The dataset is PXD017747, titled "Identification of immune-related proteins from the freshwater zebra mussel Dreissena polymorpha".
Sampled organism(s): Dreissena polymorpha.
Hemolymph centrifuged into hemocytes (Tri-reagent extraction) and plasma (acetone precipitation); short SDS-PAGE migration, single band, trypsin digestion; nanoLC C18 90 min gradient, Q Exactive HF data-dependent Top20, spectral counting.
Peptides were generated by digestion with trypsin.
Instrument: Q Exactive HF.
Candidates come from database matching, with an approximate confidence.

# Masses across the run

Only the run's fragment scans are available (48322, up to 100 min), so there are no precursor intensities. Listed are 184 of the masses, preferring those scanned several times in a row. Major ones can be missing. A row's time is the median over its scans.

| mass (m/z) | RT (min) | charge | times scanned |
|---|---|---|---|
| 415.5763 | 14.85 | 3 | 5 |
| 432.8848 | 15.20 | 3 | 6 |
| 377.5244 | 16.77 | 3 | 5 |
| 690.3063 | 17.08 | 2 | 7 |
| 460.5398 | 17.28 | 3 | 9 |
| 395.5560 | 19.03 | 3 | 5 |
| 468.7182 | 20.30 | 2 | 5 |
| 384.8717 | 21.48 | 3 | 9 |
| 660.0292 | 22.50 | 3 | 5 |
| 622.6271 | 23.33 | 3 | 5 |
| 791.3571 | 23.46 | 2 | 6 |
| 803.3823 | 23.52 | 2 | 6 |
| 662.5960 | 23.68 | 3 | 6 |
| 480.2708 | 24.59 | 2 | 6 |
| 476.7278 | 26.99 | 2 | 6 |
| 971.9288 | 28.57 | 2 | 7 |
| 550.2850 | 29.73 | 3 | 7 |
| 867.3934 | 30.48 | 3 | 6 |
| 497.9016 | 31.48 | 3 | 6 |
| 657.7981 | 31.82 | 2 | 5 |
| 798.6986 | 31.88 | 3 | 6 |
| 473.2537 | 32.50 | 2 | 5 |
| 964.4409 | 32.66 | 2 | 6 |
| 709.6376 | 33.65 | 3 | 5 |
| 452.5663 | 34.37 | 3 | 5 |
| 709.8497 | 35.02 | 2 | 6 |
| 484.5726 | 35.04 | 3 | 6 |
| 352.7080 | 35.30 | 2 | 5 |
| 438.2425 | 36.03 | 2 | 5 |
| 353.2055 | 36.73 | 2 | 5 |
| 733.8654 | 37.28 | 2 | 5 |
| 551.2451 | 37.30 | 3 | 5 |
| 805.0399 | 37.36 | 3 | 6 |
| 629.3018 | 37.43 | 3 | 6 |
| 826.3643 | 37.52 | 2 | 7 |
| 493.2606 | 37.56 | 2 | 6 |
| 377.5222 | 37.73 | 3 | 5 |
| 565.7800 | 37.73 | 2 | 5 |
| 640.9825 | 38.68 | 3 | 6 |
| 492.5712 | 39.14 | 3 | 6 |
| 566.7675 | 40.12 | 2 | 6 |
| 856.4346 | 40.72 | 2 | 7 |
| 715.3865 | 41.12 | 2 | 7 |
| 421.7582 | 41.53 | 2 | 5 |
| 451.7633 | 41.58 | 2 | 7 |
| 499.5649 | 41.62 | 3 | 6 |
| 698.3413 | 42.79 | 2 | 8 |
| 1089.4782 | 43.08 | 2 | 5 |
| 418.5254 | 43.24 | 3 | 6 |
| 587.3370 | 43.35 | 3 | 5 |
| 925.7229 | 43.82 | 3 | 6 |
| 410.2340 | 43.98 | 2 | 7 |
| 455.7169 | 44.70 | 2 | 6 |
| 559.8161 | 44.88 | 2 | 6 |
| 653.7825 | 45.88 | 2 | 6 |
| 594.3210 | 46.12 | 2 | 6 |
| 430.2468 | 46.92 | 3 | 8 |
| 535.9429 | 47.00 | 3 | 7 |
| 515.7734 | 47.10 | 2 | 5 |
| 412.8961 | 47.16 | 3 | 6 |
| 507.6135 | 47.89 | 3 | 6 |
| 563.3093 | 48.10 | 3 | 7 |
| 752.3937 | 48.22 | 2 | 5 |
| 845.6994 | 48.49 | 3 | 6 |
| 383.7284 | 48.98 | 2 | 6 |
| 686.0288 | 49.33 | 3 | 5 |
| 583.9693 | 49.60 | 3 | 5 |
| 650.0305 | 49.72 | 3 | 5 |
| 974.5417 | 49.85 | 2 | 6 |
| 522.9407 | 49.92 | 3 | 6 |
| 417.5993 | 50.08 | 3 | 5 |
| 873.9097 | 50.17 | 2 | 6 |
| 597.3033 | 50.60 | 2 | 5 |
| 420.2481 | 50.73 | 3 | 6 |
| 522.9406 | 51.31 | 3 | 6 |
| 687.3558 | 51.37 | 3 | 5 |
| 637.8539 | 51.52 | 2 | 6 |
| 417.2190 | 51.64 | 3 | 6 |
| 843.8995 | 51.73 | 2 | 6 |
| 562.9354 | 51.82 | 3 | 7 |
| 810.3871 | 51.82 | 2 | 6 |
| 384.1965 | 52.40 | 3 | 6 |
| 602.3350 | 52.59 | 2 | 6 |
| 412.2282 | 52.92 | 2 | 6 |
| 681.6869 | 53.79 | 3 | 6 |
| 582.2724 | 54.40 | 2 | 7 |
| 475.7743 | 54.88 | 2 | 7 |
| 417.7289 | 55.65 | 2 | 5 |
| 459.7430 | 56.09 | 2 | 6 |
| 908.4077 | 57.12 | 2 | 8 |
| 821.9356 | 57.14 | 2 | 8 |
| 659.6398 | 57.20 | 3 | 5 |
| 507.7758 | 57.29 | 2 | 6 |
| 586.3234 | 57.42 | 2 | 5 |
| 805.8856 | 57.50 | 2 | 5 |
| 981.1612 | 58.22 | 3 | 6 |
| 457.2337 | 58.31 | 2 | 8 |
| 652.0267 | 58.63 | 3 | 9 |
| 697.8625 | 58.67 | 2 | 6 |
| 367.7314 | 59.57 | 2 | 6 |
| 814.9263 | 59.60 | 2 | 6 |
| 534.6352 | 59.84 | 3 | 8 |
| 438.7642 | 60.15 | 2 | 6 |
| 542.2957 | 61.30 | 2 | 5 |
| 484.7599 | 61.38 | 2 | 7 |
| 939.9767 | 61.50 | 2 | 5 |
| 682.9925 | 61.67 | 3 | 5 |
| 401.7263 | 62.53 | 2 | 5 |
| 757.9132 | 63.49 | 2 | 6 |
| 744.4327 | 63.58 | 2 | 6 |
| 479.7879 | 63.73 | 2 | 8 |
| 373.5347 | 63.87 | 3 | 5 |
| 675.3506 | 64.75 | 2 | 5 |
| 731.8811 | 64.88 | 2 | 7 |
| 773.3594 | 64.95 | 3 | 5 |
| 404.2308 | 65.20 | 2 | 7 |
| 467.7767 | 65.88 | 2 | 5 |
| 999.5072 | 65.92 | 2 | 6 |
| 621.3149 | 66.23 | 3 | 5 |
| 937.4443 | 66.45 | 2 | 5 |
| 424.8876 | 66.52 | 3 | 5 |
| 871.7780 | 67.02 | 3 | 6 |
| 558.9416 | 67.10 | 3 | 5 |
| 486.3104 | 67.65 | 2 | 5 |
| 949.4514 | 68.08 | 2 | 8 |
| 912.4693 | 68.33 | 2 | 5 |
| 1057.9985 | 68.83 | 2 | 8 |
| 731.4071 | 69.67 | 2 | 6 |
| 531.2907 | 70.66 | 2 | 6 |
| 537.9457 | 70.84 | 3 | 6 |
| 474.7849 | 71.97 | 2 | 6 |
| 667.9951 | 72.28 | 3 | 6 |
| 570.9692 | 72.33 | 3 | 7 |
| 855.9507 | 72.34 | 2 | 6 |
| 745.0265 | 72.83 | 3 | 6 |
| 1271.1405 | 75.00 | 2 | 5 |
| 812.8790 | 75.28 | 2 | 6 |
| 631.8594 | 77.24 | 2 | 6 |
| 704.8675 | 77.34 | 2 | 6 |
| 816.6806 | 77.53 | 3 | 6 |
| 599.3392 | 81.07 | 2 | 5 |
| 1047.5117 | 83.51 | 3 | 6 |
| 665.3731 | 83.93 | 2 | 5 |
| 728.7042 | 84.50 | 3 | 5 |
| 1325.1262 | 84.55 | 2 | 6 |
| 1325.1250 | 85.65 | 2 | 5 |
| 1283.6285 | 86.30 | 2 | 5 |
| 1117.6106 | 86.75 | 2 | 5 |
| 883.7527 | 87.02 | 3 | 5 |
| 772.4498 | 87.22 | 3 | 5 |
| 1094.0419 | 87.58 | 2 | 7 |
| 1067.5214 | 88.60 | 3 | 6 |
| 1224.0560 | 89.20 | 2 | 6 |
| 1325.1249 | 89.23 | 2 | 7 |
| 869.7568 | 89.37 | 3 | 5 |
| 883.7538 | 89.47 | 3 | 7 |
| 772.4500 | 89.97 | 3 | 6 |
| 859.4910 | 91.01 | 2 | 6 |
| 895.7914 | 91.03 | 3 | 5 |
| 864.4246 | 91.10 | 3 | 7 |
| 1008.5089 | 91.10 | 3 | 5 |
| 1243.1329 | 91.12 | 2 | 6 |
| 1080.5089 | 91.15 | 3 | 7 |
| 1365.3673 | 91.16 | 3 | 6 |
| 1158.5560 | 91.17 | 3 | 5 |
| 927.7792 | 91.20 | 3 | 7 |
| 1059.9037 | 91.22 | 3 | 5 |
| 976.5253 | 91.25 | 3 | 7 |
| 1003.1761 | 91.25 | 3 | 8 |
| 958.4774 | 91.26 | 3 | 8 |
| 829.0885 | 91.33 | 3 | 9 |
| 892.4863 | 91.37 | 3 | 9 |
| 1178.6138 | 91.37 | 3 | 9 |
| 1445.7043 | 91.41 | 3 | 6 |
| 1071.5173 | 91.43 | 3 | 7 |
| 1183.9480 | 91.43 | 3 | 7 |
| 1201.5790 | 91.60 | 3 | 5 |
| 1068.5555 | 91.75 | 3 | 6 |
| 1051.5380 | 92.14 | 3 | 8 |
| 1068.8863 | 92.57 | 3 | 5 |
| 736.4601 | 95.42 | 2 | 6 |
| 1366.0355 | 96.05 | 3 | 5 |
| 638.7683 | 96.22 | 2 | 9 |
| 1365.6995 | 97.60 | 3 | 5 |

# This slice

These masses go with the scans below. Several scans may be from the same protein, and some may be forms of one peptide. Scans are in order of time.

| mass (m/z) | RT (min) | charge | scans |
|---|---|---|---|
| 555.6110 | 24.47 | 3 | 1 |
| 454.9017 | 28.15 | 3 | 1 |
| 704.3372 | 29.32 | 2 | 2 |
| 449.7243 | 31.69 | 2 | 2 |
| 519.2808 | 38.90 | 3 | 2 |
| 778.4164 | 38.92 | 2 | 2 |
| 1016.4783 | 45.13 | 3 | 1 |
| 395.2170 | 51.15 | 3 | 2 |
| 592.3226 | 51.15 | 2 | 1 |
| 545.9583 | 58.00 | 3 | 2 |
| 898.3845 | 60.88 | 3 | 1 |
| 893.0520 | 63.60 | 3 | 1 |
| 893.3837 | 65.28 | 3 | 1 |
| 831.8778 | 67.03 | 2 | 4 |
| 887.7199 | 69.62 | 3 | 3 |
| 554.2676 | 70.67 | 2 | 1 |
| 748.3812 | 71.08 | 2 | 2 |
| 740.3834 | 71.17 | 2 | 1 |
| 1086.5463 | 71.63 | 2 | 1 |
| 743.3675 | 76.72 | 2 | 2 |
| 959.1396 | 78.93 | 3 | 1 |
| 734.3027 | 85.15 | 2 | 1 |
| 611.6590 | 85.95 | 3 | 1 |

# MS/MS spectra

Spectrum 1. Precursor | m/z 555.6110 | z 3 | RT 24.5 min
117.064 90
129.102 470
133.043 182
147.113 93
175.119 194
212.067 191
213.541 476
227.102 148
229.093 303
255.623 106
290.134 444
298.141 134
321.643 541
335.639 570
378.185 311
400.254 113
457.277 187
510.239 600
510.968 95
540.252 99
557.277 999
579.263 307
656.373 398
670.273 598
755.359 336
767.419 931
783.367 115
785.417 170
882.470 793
Peptide: TRHDC[Carbamidomethyl]IPEAQGPGVK (0.99)
Marked peaks: 129.102 y1-18, 133.043 imm. C(cam), 147.113 y1, 227.102 int. PE, 255.623 b4^2, 298.141 int. PEA, 335.639 b5^2, 378.185 b3-17, 400.254 y4, 457.277 y5, 510.239 b4, 656.373 y7, 670.273 b5, 785.417 y8, 882.470 y9

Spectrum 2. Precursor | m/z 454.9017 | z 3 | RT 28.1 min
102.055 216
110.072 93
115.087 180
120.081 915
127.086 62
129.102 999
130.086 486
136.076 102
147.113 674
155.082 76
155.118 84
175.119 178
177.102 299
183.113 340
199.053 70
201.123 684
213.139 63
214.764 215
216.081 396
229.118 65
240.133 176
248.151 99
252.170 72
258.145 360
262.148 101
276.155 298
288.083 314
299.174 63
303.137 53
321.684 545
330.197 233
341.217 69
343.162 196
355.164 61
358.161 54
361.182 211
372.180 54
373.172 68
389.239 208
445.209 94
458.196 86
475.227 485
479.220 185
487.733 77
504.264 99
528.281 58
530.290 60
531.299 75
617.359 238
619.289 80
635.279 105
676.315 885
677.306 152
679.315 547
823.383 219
Peptide: KKEGPFGDDLEK (0.99)
Marked peaks: 102.055 imm. E, 120.081 imm. F, 127.086 int. GP-28, 129.102 b2^2, 130.086 y1-17, 147.113 y1, 155.082 int. GP, 201.123 int. DL-28, 229.118 int. DL, 258.145 y2-18, 262.148 b5-17^2, 276.155 y2, 288.083 int. GDD, 358.161 int. DLE, 389.239 y3, 479.220 b9-17^2, 487.733 b9^2, 504.264 y4, 619.289 y5, 676.315 y6, 823.383 y7

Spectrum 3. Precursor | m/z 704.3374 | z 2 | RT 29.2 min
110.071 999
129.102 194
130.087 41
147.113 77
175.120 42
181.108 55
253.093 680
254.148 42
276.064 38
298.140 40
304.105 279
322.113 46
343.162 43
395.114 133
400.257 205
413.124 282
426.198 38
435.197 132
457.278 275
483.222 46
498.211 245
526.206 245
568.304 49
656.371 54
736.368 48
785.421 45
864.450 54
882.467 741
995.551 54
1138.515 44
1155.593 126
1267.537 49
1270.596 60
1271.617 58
Relative to scan 1, the neutral mass is about 257.15 Da lighter. The peaks in common include that scan's y1, y4, y5, y7, y8 and y9. Moved by the same mass: that scan's b4 to 253.093 (b2 here), b5 to 413.124 (b3 here).
Peptide: HDC[Carbamidomethyl]IPEAQGPGVK (0.99)
Marked peaks: 110.071 imm. H, 129.102 y1-18, 130.087 y1-17, 147.113 y1, 253.093 b2, 254.148 int. PGV, 276.064 int. DC[Carbamidomethyl], 298.140 int. PEA, 395.114 b3-18, 400.257 y4, 413.124 b3, 426.198 int. PEAQ, 457.278 y5, 483.222 int. PEAQG, 498.211 a4, 526.206 b4, 568.304 y6-17, 656.371 y7, 785.421 y8, 864.450 y9-18, 882.467 y9, 995.551 y10, 1155.593 y11, 1270.596 y12

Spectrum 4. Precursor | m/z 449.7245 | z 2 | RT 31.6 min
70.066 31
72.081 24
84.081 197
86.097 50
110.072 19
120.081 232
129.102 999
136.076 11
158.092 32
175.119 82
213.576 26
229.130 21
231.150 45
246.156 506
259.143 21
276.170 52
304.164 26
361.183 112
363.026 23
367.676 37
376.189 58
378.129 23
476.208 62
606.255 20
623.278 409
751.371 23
Peptide: FKFDDAR (0.99)
Marked peaks: 84.081 imm. K-17, 120.081 imm. F, 158.092 y1-17, 175.119 y1, 229.130 y2-17, 246.156 y2, 259.143 b2-17, 276.170 b2, 361.183 y3, 367.676 y6-17^2, 376.189 y6^2, 378.129 int. FDD, 476.208 y4, 606.255 y5-17, 623.278 y5, 751.371 y6

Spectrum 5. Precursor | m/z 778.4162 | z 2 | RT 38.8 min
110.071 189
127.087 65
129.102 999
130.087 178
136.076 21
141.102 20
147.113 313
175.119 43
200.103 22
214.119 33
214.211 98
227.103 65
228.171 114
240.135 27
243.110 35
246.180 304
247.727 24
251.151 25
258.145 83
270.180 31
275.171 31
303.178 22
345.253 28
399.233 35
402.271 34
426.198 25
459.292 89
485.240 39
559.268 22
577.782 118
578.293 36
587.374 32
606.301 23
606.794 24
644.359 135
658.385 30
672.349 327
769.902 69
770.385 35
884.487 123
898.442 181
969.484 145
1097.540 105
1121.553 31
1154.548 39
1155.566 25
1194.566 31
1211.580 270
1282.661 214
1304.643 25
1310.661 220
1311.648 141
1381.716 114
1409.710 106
Peptide: RIEC[Carbamidomethyl]IPEAQGGVVK (0.99)
Marked peaks: 129.102 y1-18, 130.087 y1-17, 147.113 y1, 200.103 int. AQ, 214.119 int. GGV, 227.103 int. PE, 228.171 y2-18, 243.110 int. QGG, 246.180 y2, 345.253 y3, 399.233 b3, 402.271 y4, 426.198 int. PEAQ, 459.292 y5, 485.240 b8^2, 559.268 b4, 577.782 b10^2, 606.301 b11^2, 644.359 a5, 658.385 y7, 672.349 b5, 769.902 prec-17^2, 884.487 y9, 898.442 b7, 969.484 b8, 1097.540 b9, 1154.548 b10, 1194.566 b11-17, 1211.580 b11, 1282.661 a12, 1310.661 b12, 1381.716 y13-18, 1409.710 b13

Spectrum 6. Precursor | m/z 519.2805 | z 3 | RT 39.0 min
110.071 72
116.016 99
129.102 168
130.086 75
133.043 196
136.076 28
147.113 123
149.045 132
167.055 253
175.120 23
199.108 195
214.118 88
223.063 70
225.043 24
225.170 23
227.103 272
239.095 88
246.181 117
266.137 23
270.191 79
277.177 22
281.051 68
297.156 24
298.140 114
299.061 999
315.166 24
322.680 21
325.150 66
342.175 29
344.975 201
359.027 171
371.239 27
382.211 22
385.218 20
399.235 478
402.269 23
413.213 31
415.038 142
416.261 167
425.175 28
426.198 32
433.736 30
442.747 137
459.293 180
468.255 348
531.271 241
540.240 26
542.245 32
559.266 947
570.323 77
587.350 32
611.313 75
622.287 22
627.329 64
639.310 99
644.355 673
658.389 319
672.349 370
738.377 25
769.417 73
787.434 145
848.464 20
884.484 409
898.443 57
Same neutral mass as scan 5, at another charge and at about the same time. Shared peaks include that scan's b5, b7, y1, y2, y4, y5, y7 and y9.
Peptide: RIEC[Carbamidomethyl]IPEAQGGVVK (0.99)
Marked peaks: 129.102 y1-18, 130.086 y1-17, 133.043 imm. C(cam), 147.113 y1, 199.108 int. PE-28, 214.118 int. GGV, 227.103 int. PE, 246.181 y2, 270.191 b2, 298.140 int. PEA, 342.175 int. QGGV, 371.239 a3, 382.211 b3-17, 385.218 y8-18^2, 399.235 b3, 402.269 y4, 426.198 int. PEAQ, 433.736 y9-18^2, 442.747 y9^2, 459.293 y5, 531.271 a4, 540.240 int. PEAQGG, 542.245 b4-17, 559.266 b4, 570.323 y6-17, 587.350 y6, 644.355 a5, 658.389 y7, 672.349 b5, 787.434 y8, 884.484 y9, 898.443 b7

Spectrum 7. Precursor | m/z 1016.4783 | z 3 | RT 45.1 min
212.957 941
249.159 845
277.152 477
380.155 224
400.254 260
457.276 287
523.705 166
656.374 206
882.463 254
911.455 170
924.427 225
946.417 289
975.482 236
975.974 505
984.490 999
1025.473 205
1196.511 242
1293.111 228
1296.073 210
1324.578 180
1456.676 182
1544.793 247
Peptide: IYWSTESDDERTRHDC[Carbamidomethyl]IPEAQGPGVK via the M+1 peak (0.90)
Marked peaks: 249.159 a2, 277.152 b2, 400.254 y4, 457.276 y5, 656.374 y7, 882.463 y9, 946.417 b15^2, 975.482 y17^2

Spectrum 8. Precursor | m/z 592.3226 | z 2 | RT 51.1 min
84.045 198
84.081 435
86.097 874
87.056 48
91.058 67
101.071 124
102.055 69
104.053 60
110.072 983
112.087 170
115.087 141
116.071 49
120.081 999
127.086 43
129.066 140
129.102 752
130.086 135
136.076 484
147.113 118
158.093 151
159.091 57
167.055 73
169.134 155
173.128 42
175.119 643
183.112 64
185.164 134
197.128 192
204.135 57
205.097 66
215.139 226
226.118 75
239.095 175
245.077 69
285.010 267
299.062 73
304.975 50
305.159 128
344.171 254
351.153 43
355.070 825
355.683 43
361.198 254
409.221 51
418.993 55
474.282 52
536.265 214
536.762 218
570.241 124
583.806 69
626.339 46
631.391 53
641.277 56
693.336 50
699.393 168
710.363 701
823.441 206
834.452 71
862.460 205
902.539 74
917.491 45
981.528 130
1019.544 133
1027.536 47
Peptide: FGRLPQYFR (0.99)
Marked peaks: 84.045 imm. Q-17, 86.097 imm. L/I, 101.071 imm. Q, 112.087 imm. R-17, 120.081 imm. F, 136.076 imm. Y, 158.093 y1-17, 175.119 y1, 205.097 b2, 226.118 int. PQ, 305.159 y2-17, 344.171 b3-17, 355.683 y5^2, 361.198 b3, 474.282 b4, 583.806 prec-17^2, 693.336 y5-17, 699.393 b6, 710.363 y5, 823.441 y6, 862.460 b7, 1019.544 y8-17

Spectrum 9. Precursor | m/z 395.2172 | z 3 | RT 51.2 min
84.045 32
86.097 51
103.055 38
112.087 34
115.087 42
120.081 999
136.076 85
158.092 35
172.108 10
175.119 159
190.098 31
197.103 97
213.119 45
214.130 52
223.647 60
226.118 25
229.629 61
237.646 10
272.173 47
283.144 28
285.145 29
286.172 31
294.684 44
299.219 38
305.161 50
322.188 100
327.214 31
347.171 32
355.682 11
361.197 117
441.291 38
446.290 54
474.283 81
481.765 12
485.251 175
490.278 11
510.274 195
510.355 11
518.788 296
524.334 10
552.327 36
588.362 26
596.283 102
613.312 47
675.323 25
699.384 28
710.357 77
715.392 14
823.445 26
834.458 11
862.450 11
Same neutral mass as scan 8, in a different charge state and at about the same time. Recurring here: that scan's b3, b4, b6, b7, y1, y5, y5^2 and y6.
Peptide: FGRLPQYFR (0.99)
Marked peaks: 84.045 imm. Q-17, 86.097 imm. L/I, 112.087 imm. R-17, 120.081 imm. F, 136.076 imm. Y, 158.092 y1-17, 175.119 y1, 214.130 int. GR, 226.118 int. PQ, 237.646 b4^2, 286.172 b5^2, 305.161 y2-17, 322.188 y2, 327.214 int. GRL, 347.171 y5-17^2, 355.682 y5^2, 361.197 b3, 446.290 a4, 474.283 b4, 481.765 y7-17^2, 485.251 y3, 490.278 y7^2, 510.274 y8-17^2, 518.788 y8^2, 596.283 y4-17, 613.312 y4, 699.384 b6, 710.357 y5, 823.445 y6, 834.458 a7, 862.450 b7

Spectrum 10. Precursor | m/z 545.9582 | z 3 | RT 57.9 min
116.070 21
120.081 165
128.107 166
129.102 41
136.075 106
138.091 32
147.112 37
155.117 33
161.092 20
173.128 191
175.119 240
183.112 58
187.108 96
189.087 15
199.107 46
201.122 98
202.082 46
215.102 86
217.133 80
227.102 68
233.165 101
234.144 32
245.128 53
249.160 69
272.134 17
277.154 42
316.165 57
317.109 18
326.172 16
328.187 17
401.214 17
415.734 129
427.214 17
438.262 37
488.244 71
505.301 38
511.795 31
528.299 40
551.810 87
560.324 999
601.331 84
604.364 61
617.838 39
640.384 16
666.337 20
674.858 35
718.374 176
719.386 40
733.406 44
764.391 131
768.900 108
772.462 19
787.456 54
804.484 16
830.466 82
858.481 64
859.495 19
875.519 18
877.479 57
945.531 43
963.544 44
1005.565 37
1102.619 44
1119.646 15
Peptide: VTSNDPFAFQVVRR (0.99)
Marked peaks: 120.081 imm. F, 161.092 int. TS-28, 173.128 a2, 175.119 y1, 183.112 b2-18, 189.087 int. TS, 201.122 b2, 202.082 int. SN, 217.133 int. PF-28, 245.128 int. PF, 316.165 int. PFA, 317.109 int. SND, 438.262 y7^2, 511.795 y8^2, 551.810 y9-17^2, 560.324 y9^2, 617.838 y10^2, 640.384 y5-17, 666.337 y11-17^2, 674.858 y11^2, 718.374 y12^2, 768.900 y13^2, 787.456 y6-17, 804.484 y6, 858.481 y7-17, 875.519 y7, 1005.565 y8-17, 1102.619 y9-17, 1119.646 y9

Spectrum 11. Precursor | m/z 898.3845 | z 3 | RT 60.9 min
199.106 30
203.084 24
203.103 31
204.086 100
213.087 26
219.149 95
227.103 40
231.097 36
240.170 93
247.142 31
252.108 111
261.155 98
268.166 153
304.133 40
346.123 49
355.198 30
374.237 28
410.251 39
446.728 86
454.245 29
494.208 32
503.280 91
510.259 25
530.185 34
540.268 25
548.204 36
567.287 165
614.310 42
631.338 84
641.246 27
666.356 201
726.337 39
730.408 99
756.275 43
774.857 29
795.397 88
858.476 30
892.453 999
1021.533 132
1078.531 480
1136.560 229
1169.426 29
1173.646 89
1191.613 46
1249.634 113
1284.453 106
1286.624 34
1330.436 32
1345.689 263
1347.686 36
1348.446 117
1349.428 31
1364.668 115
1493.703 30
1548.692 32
Peptide: NHNQM[Oxidation]DSM[Oxidation]DQDPGIWPEVGYATR (0.99)
Marked peaks: 199.106 int. PE-28, 213.087 int. DP, 227.103 int. PE, 252.108 b2, 268.166 int. PGI, 446.728 y8^2, 454.245 int. PGIW, 494.208 b4, 510.259 y4, 567.287 y5, 641.246 b5, 666.356 y6, 756.275 b6, 795.397 y7, 892.453 y8, 1078.531 y9, 1169.426 b10-64, 1191.613 y10, 1284.453 b11-64, 1330.436 b11-18, 1345.689 y12, 1348.446 b11
Apparently also in the isolation window: MATEDIDYQVQELNK (2+), giving 203.084 b2, 261.155 y2, 304.133 b3, 374.237 y3, 503.280 y4, 548.204 b5, 631.338 y5, 730.408 y6, 1021.533 y8, 1136.560 y9, 1249.634 y10, 1364.668 y11, 1493.703 y12

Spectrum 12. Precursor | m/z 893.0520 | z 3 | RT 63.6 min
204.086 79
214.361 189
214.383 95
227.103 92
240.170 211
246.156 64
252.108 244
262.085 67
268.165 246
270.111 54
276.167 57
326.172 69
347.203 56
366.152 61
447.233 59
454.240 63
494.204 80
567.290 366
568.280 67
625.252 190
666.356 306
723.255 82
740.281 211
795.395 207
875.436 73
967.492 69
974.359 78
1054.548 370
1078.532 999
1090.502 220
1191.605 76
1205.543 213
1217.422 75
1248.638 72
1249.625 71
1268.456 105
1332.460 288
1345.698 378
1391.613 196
Against scan 11, this peptide measures about 16.00 Da lighter. Shared peaks include that scan's b2, b4, y5, y6, y7, y9, y10 and y12. Moved by the same mass: scan 11's b5 to 625.252, b6 to 740.281, b11 to 1332.460.
Peptide: NHNQMDSM[Oxidation]DQDPGIWPEVGYATR (0.98)
Marked peaks: 227.103 int. PE, 252.108 b2, 268.165 int. PGI, 270.111 int. DPG, 276.167 y2, 326.172 int. PEV, 347.203 y3, 366.152 b3, 494.204 b4, 567.290 y5, 625.252 b5, 666.356 y6, 723.255 b6-17, 740.281 b6, 795.395 y7, 875.436 y8-17, 974.359 b8, 1078.532 y9, 1191.605 y10, 1217.422 b10, 1248.638 y11, 1268.456 b11-64, 1332.460 b11, 1345.698 y12

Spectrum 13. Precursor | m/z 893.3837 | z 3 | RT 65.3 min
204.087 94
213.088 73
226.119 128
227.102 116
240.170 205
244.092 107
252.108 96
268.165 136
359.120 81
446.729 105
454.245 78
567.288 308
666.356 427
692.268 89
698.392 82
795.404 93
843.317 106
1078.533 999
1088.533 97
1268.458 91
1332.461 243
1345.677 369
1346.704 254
Peptide: NHNQM[Oxidation]DSMDQDPGIWPEVGYATR via the M+1 peak (0.55); NHNQMDSM[Oxidation]DQDPGIWPEVGYATR via the M+1 peak (0.30)
Localization is not certain.
Marked peaks for the leading candidate: 213.088 int. DP, 227.102 int. PE, 244.092 int. DQ, 252.108 b2, 268.165 int. PGI, 359.120 int. DQD, 446.729 y8^2, 454.245 int. PGIW, 567.288 y5, 666.356 y6, 795.404 y7, 843.317 b7, 1078.533 y9, 1268.458 b11-64, 1332.461 b11, 1345.677 y12

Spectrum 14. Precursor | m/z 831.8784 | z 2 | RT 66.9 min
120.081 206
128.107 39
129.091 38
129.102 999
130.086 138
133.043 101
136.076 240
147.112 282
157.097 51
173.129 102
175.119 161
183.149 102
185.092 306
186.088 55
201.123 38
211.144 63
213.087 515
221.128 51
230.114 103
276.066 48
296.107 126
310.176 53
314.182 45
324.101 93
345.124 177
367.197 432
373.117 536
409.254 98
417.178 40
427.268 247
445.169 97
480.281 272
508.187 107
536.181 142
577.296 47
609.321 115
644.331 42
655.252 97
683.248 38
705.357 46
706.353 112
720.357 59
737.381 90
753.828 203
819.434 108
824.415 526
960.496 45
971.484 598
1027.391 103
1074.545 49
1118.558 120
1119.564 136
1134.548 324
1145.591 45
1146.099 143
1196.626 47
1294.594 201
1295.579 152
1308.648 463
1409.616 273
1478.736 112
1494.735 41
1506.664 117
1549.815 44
Peptide: GVPDC[Carbamidomethyl]YFSQEIGYK (0.99)
Marked peaks: 120.081 imm. F, 129.102 a2, 130.086 y1-17, 133.043 imm. C(cam), 136.076 imm. Y, 147.112 y1, 157.097 b2, 185.092 int. PD-28, 213.087 int. PD, 276.066 int. DC[Carbamidomethyl], 296.107 int. C[Carbamidomethyl]Y-28, 310.176 y2, 324.101 int. C[Carbamidomethyl]Y, 367.197 y3, 373.117 int. PDC[Carbamidomethyl], 480.281 y4, 536.181 int. PDC[Carbamidomethyl]Y, 609.321 y5, 683.248 int. PDC[Carbamidomethyl]YF, 720.357 y6-17, 737.381 y6, 753.828 y12^2, 824.415 y7, 971.484 y8, 1134.548 y9, 1294.594 y10, 1409.616 y11, 1506.664 y12

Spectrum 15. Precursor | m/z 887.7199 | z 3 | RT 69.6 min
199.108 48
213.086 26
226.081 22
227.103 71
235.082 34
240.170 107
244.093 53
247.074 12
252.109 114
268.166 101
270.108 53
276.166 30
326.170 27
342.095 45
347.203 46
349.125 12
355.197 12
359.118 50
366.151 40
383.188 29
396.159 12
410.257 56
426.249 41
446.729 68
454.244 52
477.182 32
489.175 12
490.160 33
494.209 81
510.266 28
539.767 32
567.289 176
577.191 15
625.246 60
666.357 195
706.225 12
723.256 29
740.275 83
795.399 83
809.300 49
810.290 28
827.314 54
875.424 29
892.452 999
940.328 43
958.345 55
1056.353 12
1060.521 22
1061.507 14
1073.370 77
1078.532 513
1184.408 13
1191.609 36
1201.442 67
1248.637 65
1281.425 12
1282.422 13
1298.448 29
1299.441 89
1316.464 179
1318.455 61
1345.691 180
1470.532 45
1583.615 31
Against scan 12, this peptide measures about 16.00 Da lighter. Recurring here: scan 12's y3, y5, y6, y7, y9, y10, y11 and y12. Shifted by that mass: scan 12's b8 to 958.345, b10 to 1201.442, b11 to 1316.464.
Peptide: NHNQMDSMDQDPGIWPEVGYATR (0.99)
Marked peaks: 199.108 int. PE-28, 213.086 int. DP, 227.103 int. PE, 235.082 b2-17, 244.093 int. DQ, 247.074 int. MD, 252.109 b2, 268.166 int. PGI, 270.108 int. DPG, 276.166 y2, 326.170 int. PEV, 347.203 y3, 349.125 b3-17, 359.118 int. DQD, 366.151 b3, 446.729 y8^2, 454.244 int. PGIW, 477.182 b4-17, 489.175 int. NQMD, 490.160 int. MDQD, 494.209 b4, 510.266 y4, 539.767 y9^2, 567.289 y5, 625.246 b5, 666.357 y6, 723.256 b6-17, 740.275 b6, 795.399 y7, 809.300 b7-18, 810.290 b7-17, 827.314 b7, 875.424 y8-17, 892.452 y8, 940.328 b8-18, 958.345 b8, 1056.353 b9-17, 1060.521 y9-18, 1061.507 y9-17, 1073.370 b9, 1078.532 y9, 1184.408 b10-17, 1191.609 y10, 1201.442 b10, 1248.637 y11, 1298.448 b11-18, 1299.441 b11-17, 1316.464 b11, 1345.691 y12, 1470.532 b13, 1583.615 b14

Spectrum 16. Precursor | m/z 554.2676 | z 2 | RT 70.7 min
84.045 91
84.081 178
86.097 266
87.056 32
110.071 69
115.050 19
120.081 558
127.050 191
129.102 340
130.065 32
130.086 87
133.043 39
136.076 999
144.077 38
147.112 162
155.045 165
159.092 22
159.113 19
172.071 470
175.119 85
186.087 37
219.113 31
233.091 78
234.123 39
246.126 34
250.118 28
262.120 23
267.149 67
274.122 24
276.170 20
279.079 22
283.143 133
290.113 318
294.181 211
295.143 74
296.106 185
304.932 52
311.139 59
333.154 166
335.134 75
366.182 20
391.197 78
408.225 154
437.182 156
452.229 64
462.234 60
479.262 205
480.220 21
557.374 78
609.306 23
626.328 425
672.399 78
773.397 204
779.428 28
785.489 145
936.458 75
Peptide: GNYFFANFK (0.99)
Marked peaks: 84.081 imm. K-17, 87.056 imm. N, 120.081 imm. F, 129.102 y1-18, 130.086 y1-17, 136.076 imm. Y, 144.077 a2, 147.112 y1, 155.045 b2-17, 172.071 b2, 186.087 int. AN, 219.113 int. FA, 234.123 int. NF-28, 262.120 int. NF, 267.149 int. FF-28, 276.170 y2-18, 283.143 int. YF-28, 294.181 y2, 295.143 int. FF, 311.139 int. YF, 333.154 int. FAN, 335.134 b3, 366.182 int. FFA, 391.197 y3-17, 408.225 y3, 462.234 y4-17, 479.262 y4, 480.220 int. FFAN, 609.306 y5-17, 626.328 y5, 773.397 y6, 936.458 y7

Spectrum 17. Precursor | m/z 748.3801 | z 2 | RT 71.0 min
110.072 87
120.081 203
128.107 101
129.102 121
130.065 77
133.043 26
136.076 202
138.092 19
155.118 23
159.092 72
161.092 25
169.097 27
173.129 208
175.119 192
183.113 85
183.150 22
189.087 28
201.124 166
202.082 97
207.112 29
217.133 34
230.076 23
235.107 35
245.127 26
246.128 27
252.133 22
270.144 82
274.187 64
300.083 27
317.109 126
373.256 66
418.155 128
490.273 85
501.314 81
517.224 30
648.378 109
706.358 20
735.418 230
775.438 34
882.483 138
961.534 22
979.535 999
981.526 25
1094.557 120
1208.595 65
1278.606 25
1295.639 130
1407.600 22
Peptide: no reliable match

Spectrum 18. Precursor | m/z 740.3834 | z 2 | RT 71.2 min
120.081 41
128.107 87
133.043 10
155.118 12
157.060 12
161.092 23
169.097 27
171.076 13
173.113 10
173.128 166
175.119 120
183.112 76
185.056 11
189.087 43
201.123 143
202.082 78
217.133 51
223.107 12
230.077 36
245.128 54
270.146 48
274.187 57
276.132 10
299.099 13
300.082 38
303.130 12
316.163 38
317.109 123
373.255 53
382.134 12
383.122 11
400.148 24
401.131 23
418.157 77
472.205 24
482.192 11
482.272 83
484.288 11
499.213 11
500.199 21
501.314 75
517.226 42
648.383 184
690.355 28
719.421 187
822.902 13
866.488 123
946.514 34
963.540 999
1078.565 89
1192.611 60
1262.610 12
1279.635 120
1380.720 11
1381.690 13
Against scan 10, the neutral mass is about 156.10 Da lighter. Recurring here: that scan's b2 and y1. Shifted by that mass, divided by the ion's charge: scan 10's y6 to 648.383 (y5 here), y7 to 719.421 (y6 here), y9 to 963.540 (y8 here), y9^2 to 482.272 (y8^2 here).
Peptide: VTSNDPFAFQVVR (0.99)
Marked peaks: 120.081 imm. F, 161.092 int. TS-28, 171.076 int. TS-18, 173.128 a2, 175.119 y1, 183.112 b2-18, 189.087 int. TS, 201.123 b2, 202.082 int. SN, 217.133 int. PF-28, 230.077 int. ND, 245.128 int. PF, 270.146 b3-18, 274.187 y2, 276.132 int. FQ, 299.099 int. SND-18, 303.130 int. TSN, 316.163 int. PFA, 317.109 int. SND, 373.255 y3, 418.157 int. TSND, 482.272 y8^2, 484.288 y4-17, 499.213 b5-18, 500.199 b5-17, 501.314 y4, 517.226 b5, 648.383 y5, 719.421 y6, 866.488 y7, 946.514 y8-17, 963.540 y8, 1078.565 y9, 1192.611 y10, 1262.610 y11-17, 1279.635 y11

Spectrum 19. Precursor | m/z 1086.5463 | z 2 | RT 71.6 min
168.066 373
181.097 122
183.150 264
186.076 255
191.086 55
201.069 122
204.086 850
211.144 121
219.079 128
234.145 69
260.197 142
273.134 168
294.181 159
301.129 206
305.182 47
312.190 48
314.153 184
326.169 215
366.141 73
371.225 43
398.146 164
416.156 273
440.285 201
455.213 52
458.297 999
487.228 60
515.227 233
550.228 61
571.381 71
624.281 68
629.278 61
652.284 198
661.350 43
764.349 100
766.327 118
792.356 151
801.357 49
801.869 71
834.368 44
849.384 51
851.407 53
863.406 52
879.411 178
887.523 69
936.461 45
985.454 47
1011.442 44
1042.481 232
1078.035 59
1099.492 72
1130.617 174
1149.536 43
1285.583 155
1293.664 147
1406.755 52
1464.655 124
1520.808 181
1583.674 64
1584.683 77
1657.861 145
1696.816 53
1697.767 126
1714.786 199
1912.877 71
Peptide: HYDVHNLYGWSQTLPTLK (0.99)
Marked peaks: 183.150 int. LP-28, 211.144 int. LP, 260.197 y2, 273.134 a2, 294.181 int. TLP-18, 301.129 b2, 312.190 int. TLP, 398.146 b3-18, 416.156 b3, 440.285 y4-18, 458.297 y4, 487.228 a4, 515.227 b4, 571.381 y5, 652.284 b5, 766.327 b6, 792.356 b13-18^2, 801.357 b13^2, 849.384 b14-17^2, 879.411 b7, 887.523 y8, 1042.481 b8, 1078.035 prec-17^2, 1099.492 b9, 1130.617 y10, 1285.583 b10, 1293.664 y11, 1406.755 y12, 1520.808 y13, 1583.674 b13-18, 1584.683 b13-17, 1657.861 y14, 1696.816 b14-18, 1697.767 b14-17, 1714.786 b14, 1912.877 b16

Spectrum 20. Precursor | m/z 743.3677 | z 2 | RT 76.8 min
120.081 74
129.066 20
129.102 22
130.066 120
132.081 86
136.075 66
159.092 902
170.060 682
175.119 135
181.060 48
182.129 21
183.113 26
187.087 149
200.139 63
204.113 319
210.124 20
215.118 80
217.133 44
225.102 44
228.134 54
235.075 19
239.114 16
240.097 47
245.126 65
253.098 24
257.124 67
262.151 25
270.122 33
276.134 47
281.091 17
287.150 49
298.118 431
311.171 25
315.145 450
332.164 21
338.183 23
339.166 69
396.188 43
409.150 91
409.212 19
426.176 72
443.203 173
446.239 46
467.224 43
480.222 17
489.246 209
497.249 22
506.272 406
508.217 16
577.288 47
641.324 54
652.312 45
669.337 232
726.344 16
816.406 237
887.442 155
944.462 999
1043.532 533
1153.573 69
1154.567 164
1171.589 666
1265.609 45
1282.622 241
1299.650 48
Peptide: WQQVGAFYPFSR (0.99)
Marked peaks: 120.081 imm. F, 129.066 int. GA, 136.075 imm. Y, 159.092 imm. W, 175.119 y1, 200.139 int. QV-28, 228.134 int. QV, 245.126 y2-17, 257.124 int. QQ, 262.151 y2, 276.134 int. GAF, 287.150 a2, 298.118 b2-17, 315.145 b2, 426.176 b3-17, 443.203 b3, 489.246 y4-17, 506.272 y4, 577.288 y10-18^2, 641.324 y11-18^2, 669.337 y5, 816.406 y6, 887.442 y7, 944.462 y8, 1043.532 y9, 1153.573 y10-18, 1154.567 y10-17, 1171.589 y10, 1282.622 y11-17, 1299.650 y11

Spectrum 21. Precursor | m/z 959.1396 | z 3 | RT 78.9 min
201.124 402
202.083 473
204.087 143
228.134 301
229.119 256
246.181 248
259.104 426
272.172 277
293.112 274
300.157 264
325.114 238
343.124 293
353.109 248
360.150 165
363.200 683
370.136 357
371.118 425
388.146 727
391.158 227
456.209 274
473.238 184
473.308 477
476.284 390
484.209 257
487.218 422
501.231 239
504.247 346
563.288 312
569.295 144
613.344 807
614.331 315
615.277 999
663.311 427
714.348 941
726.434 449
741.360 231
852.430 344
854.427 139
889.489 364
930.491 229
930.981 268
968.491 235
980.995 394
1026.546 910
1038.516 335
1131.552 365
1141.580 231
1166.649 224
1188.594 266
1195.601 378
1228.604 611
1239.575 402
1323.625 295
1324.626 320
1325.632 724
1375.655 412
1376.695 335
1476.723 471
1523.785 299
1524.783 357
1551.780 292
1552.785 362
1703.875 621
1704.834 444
Peptide: SNGEILWDTGVGGLTFSDHYLHISTR (0.99)
Marked peaks: 201.124 int. IS, 202.083 b2, 228.134 int. GGL, 259.104 b3, 300.157 int. GEI, 360.150 a4, 363.200 y3, 370.136 b4-18, 371.118 b4-17, 388.146 b4, 473.238 a5, 476.284 y4, 484.209 b5-17, 501.231 b5, 613.344 y5, 726.434 y6, 852.430 y15^2, 889.489 y7, 930.491 y17^2, 980.995 y18^2, 1026.546 y8, 1038.516 y19^2, 1131.552 y20^2, 1141.580 y9, 1228.604 y10, 1476.723 y12, 1703.875 y15

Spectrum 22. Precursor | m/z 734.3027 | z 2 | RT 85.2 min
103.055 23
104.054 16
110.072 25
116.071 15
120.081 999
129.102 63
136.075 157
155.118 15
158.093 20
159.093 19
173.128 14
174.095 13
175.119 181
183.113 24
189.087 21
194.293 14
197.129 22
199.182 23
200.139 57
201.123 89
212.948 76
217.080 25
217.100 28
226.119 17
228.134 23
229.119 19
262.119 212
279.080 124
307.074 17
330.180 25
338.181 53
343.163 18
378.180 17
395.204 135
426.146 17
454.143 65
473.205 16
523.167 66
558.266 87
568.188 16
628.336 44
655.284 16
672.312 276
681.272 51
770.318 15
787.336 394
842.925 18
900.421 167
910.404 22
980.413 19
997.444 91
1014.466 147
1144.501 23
Peptide: C[Pyro-carbamidomethyl]YFNLDNYGYR (0.75); anything else (0.25)
Marked peaks: 120.081 imm. F, 136.075 imm. Y, 158.093 y1-17, 175.119 y1, 200.139 int. NL-28, 201.123 int. LD-28, 228.134 int. NL, 229.119 int. LD, 262.119 int. FN, 279.080 a2, 307.074 b2, 338.181 y2, 343.163 int. NLD, 378.180 y3-17, 395.204 y3, 426.146 a3, 454.143 b3, 558.266 y4, 568.188 b4, 655.284 y5-17, 672.312 y5, 681.272 b5, 770.318 y6-17, 787.336 y6, 900.421 y7, 997.444 y8-17, 1014.466 y8, 1144.501 y9-17

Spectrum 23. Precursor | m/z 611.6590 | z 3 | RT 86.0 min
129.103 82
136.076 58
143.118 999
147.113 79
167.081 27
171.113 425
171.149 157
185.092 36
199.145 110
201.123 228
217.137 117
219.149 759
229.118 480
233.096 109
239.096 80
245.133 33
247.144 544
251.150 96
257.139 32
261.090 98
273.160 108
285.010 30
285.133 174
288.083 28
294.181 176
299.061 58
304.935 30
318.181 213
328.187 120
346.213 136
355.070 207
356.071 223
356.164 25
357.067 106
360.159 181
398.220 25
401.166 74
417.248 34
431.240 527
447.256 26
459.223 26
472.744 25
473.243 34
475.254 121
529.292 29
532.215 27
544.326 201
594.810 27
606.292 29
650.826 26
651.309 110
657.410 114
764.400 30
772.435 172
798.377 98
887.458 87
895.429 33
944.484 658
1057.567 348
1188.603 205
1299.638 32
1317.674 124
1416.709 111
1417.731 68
Peptide: AVFVVEMLGDDIIHFK (0.99)
Marked peaks: 129.103 y1-18, 143.118 a2, 147.113 y1, 171.113 b2, 171.149 int. VV-28, 199.145 int. VV, 201.123 int. VE-28, 217.137 int. ML-28, 219.149 int. VF-28, 229.118 int. VE, 233.096 int. EM-28, 245.133 int. ML, 247.144 int. VF, 251.150 int. IH, 257.139 int. HF-28, 261.090 int. EM, 285.133 int. HF, 288.083 int. GDD, 294.181 y2, 318.181 b3, 328.187 int. VVE, 346.213 int. VFV, 360.159 int. VEM, 398.220 int. IHF, 401.166 int. LGDD, 417.248 b4, 431.240 y3, 472.744 y8^2, 473.243 int. VEML, 475.254 int. FVVE, 529.292 y9^2, 544.326 y4, 594.810 y10^2, 650.826 y11-17^2, 657.410 y5, 772.435 y6, 887.458 y7, 944.484 y8, 1057.567 y9, 1188.603 y10, 1299.638 y11-18, 1317.674 y11, 1416.709 y12

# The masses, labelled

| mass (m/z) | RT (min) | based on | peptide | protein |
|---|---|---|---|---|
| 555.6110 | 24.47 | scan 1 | TRHDC[Carbamidomethyl]IPEAQGPGVK | Maltase (A0A9D3Y8W0) |
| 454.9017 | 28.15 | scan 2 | KKEGPFGDDLEK | Maltase (A0A9D3Y8W0) |
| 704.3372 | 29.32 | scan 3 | HDC[Carbamidomethyl]IPEAQGPGVK | Maltase (A0A9D3Y8W0) |
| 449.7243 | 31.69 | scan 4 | FKFDDAR | Maltase (A0A9D3Y8W0) |
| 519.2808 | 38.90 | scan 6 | RIEC[Carbamidomethyl]IPEAQGGVVK | Maltase (A0A9D3Y8W0) |
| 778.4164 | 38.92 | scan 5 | RIEC[Carbamidomethyl]IPEAQGGVVK | Maltase (A0A9D3Y8W0) |
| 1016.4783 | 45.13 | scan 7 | IYWSTESDDERTRHDC[Carbamidomethyl]IPEAQGPGVK via the M+1 peak | Maltase (A0A9D3Y8W0) |
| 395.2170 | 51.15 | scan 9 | FGRLPQYFR | Maltase (A0A9D3Y8W0) |
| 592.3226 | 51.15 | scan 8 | FGRLPQYFR | Maltase (A0A9D3Y8W0) |
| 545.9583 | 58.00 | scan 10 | VTSNDPFAFQVVRR | Maltase (A0A9D3Y8W0) |
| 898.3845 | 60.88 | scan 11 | NHNQM[Oxidation]DSM[Oxidation]DQDPGIWPEVGYATR | Maltase (A0A9D3Y8W0) |
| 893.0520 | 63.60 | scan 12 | NHNQMDSM[Oxidation]DQDPGIWPEVGYATR | Maltase (A0A9D3Y8W0) |
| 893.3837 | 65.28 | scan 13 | NHNQM[Oxidation]DSMDQDPGIWPEVGYATR via the M+1 peak (site uncertain) | Maltase (A0A9D3Y8W0) |
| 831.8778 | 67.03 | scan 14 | GVPDC[Carbamidomethyl]YFSQEIGYK | Maltase (A0A9D3Y8W0) |
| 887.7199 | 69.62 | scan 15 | NHNQMDSMDQDPGIWPEVGYATR | Maltase (A0A9D3Y8W0) |
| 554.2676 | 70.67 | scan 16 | GNYFFANFK | Maltase (A0A9D3Y8W0) |
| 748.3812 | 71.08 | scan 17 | unlabelled | - |
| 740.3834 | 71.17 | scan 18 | VTSNDPFAFQVVR | Maltase (A0A9D3Y8W0) |
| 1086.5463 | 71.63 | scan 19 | HYDVHNLYGWSQTLPTLK | Maltase (A0A9D3Y8W0) |
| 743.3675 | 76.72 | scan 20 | WQQVGAFYPFSR | Maltase (A0A9D3Y8W0) |
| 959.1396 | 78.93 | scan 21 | SNGEILWDTGVGGLTFSDHYLHISTR | Maltase (A0A9D3Y8W0) |
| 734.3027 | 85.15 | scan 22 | C[Pyro-carbamidomethyl]YFNLDNYGYR (uncertain) | Maltase (A0A9D3Y8W0), if the peptide is right |
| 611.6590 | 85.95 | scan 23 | AVFVVEMLGDDIIHFK | Maltase (A0A9D3Y8W0) |

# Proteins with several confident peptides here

- Scans 1, 2, 3, 4, 5, 6, 7, 8, 9, 10, 11, 12, 13, 14, 15, 16, 18, 19, 20, 21 and 23: 16 peptides of Maltase (DPMN_083432, A0A9D3Y8W0). These scans cover residues 124-137, 157-170, 188-215, 461-469, 644-661, 737-771, 930-938, 1007-1032, 1114-1120 and 1146-1185 of its 2752 residues. Scan 22 may belong here too.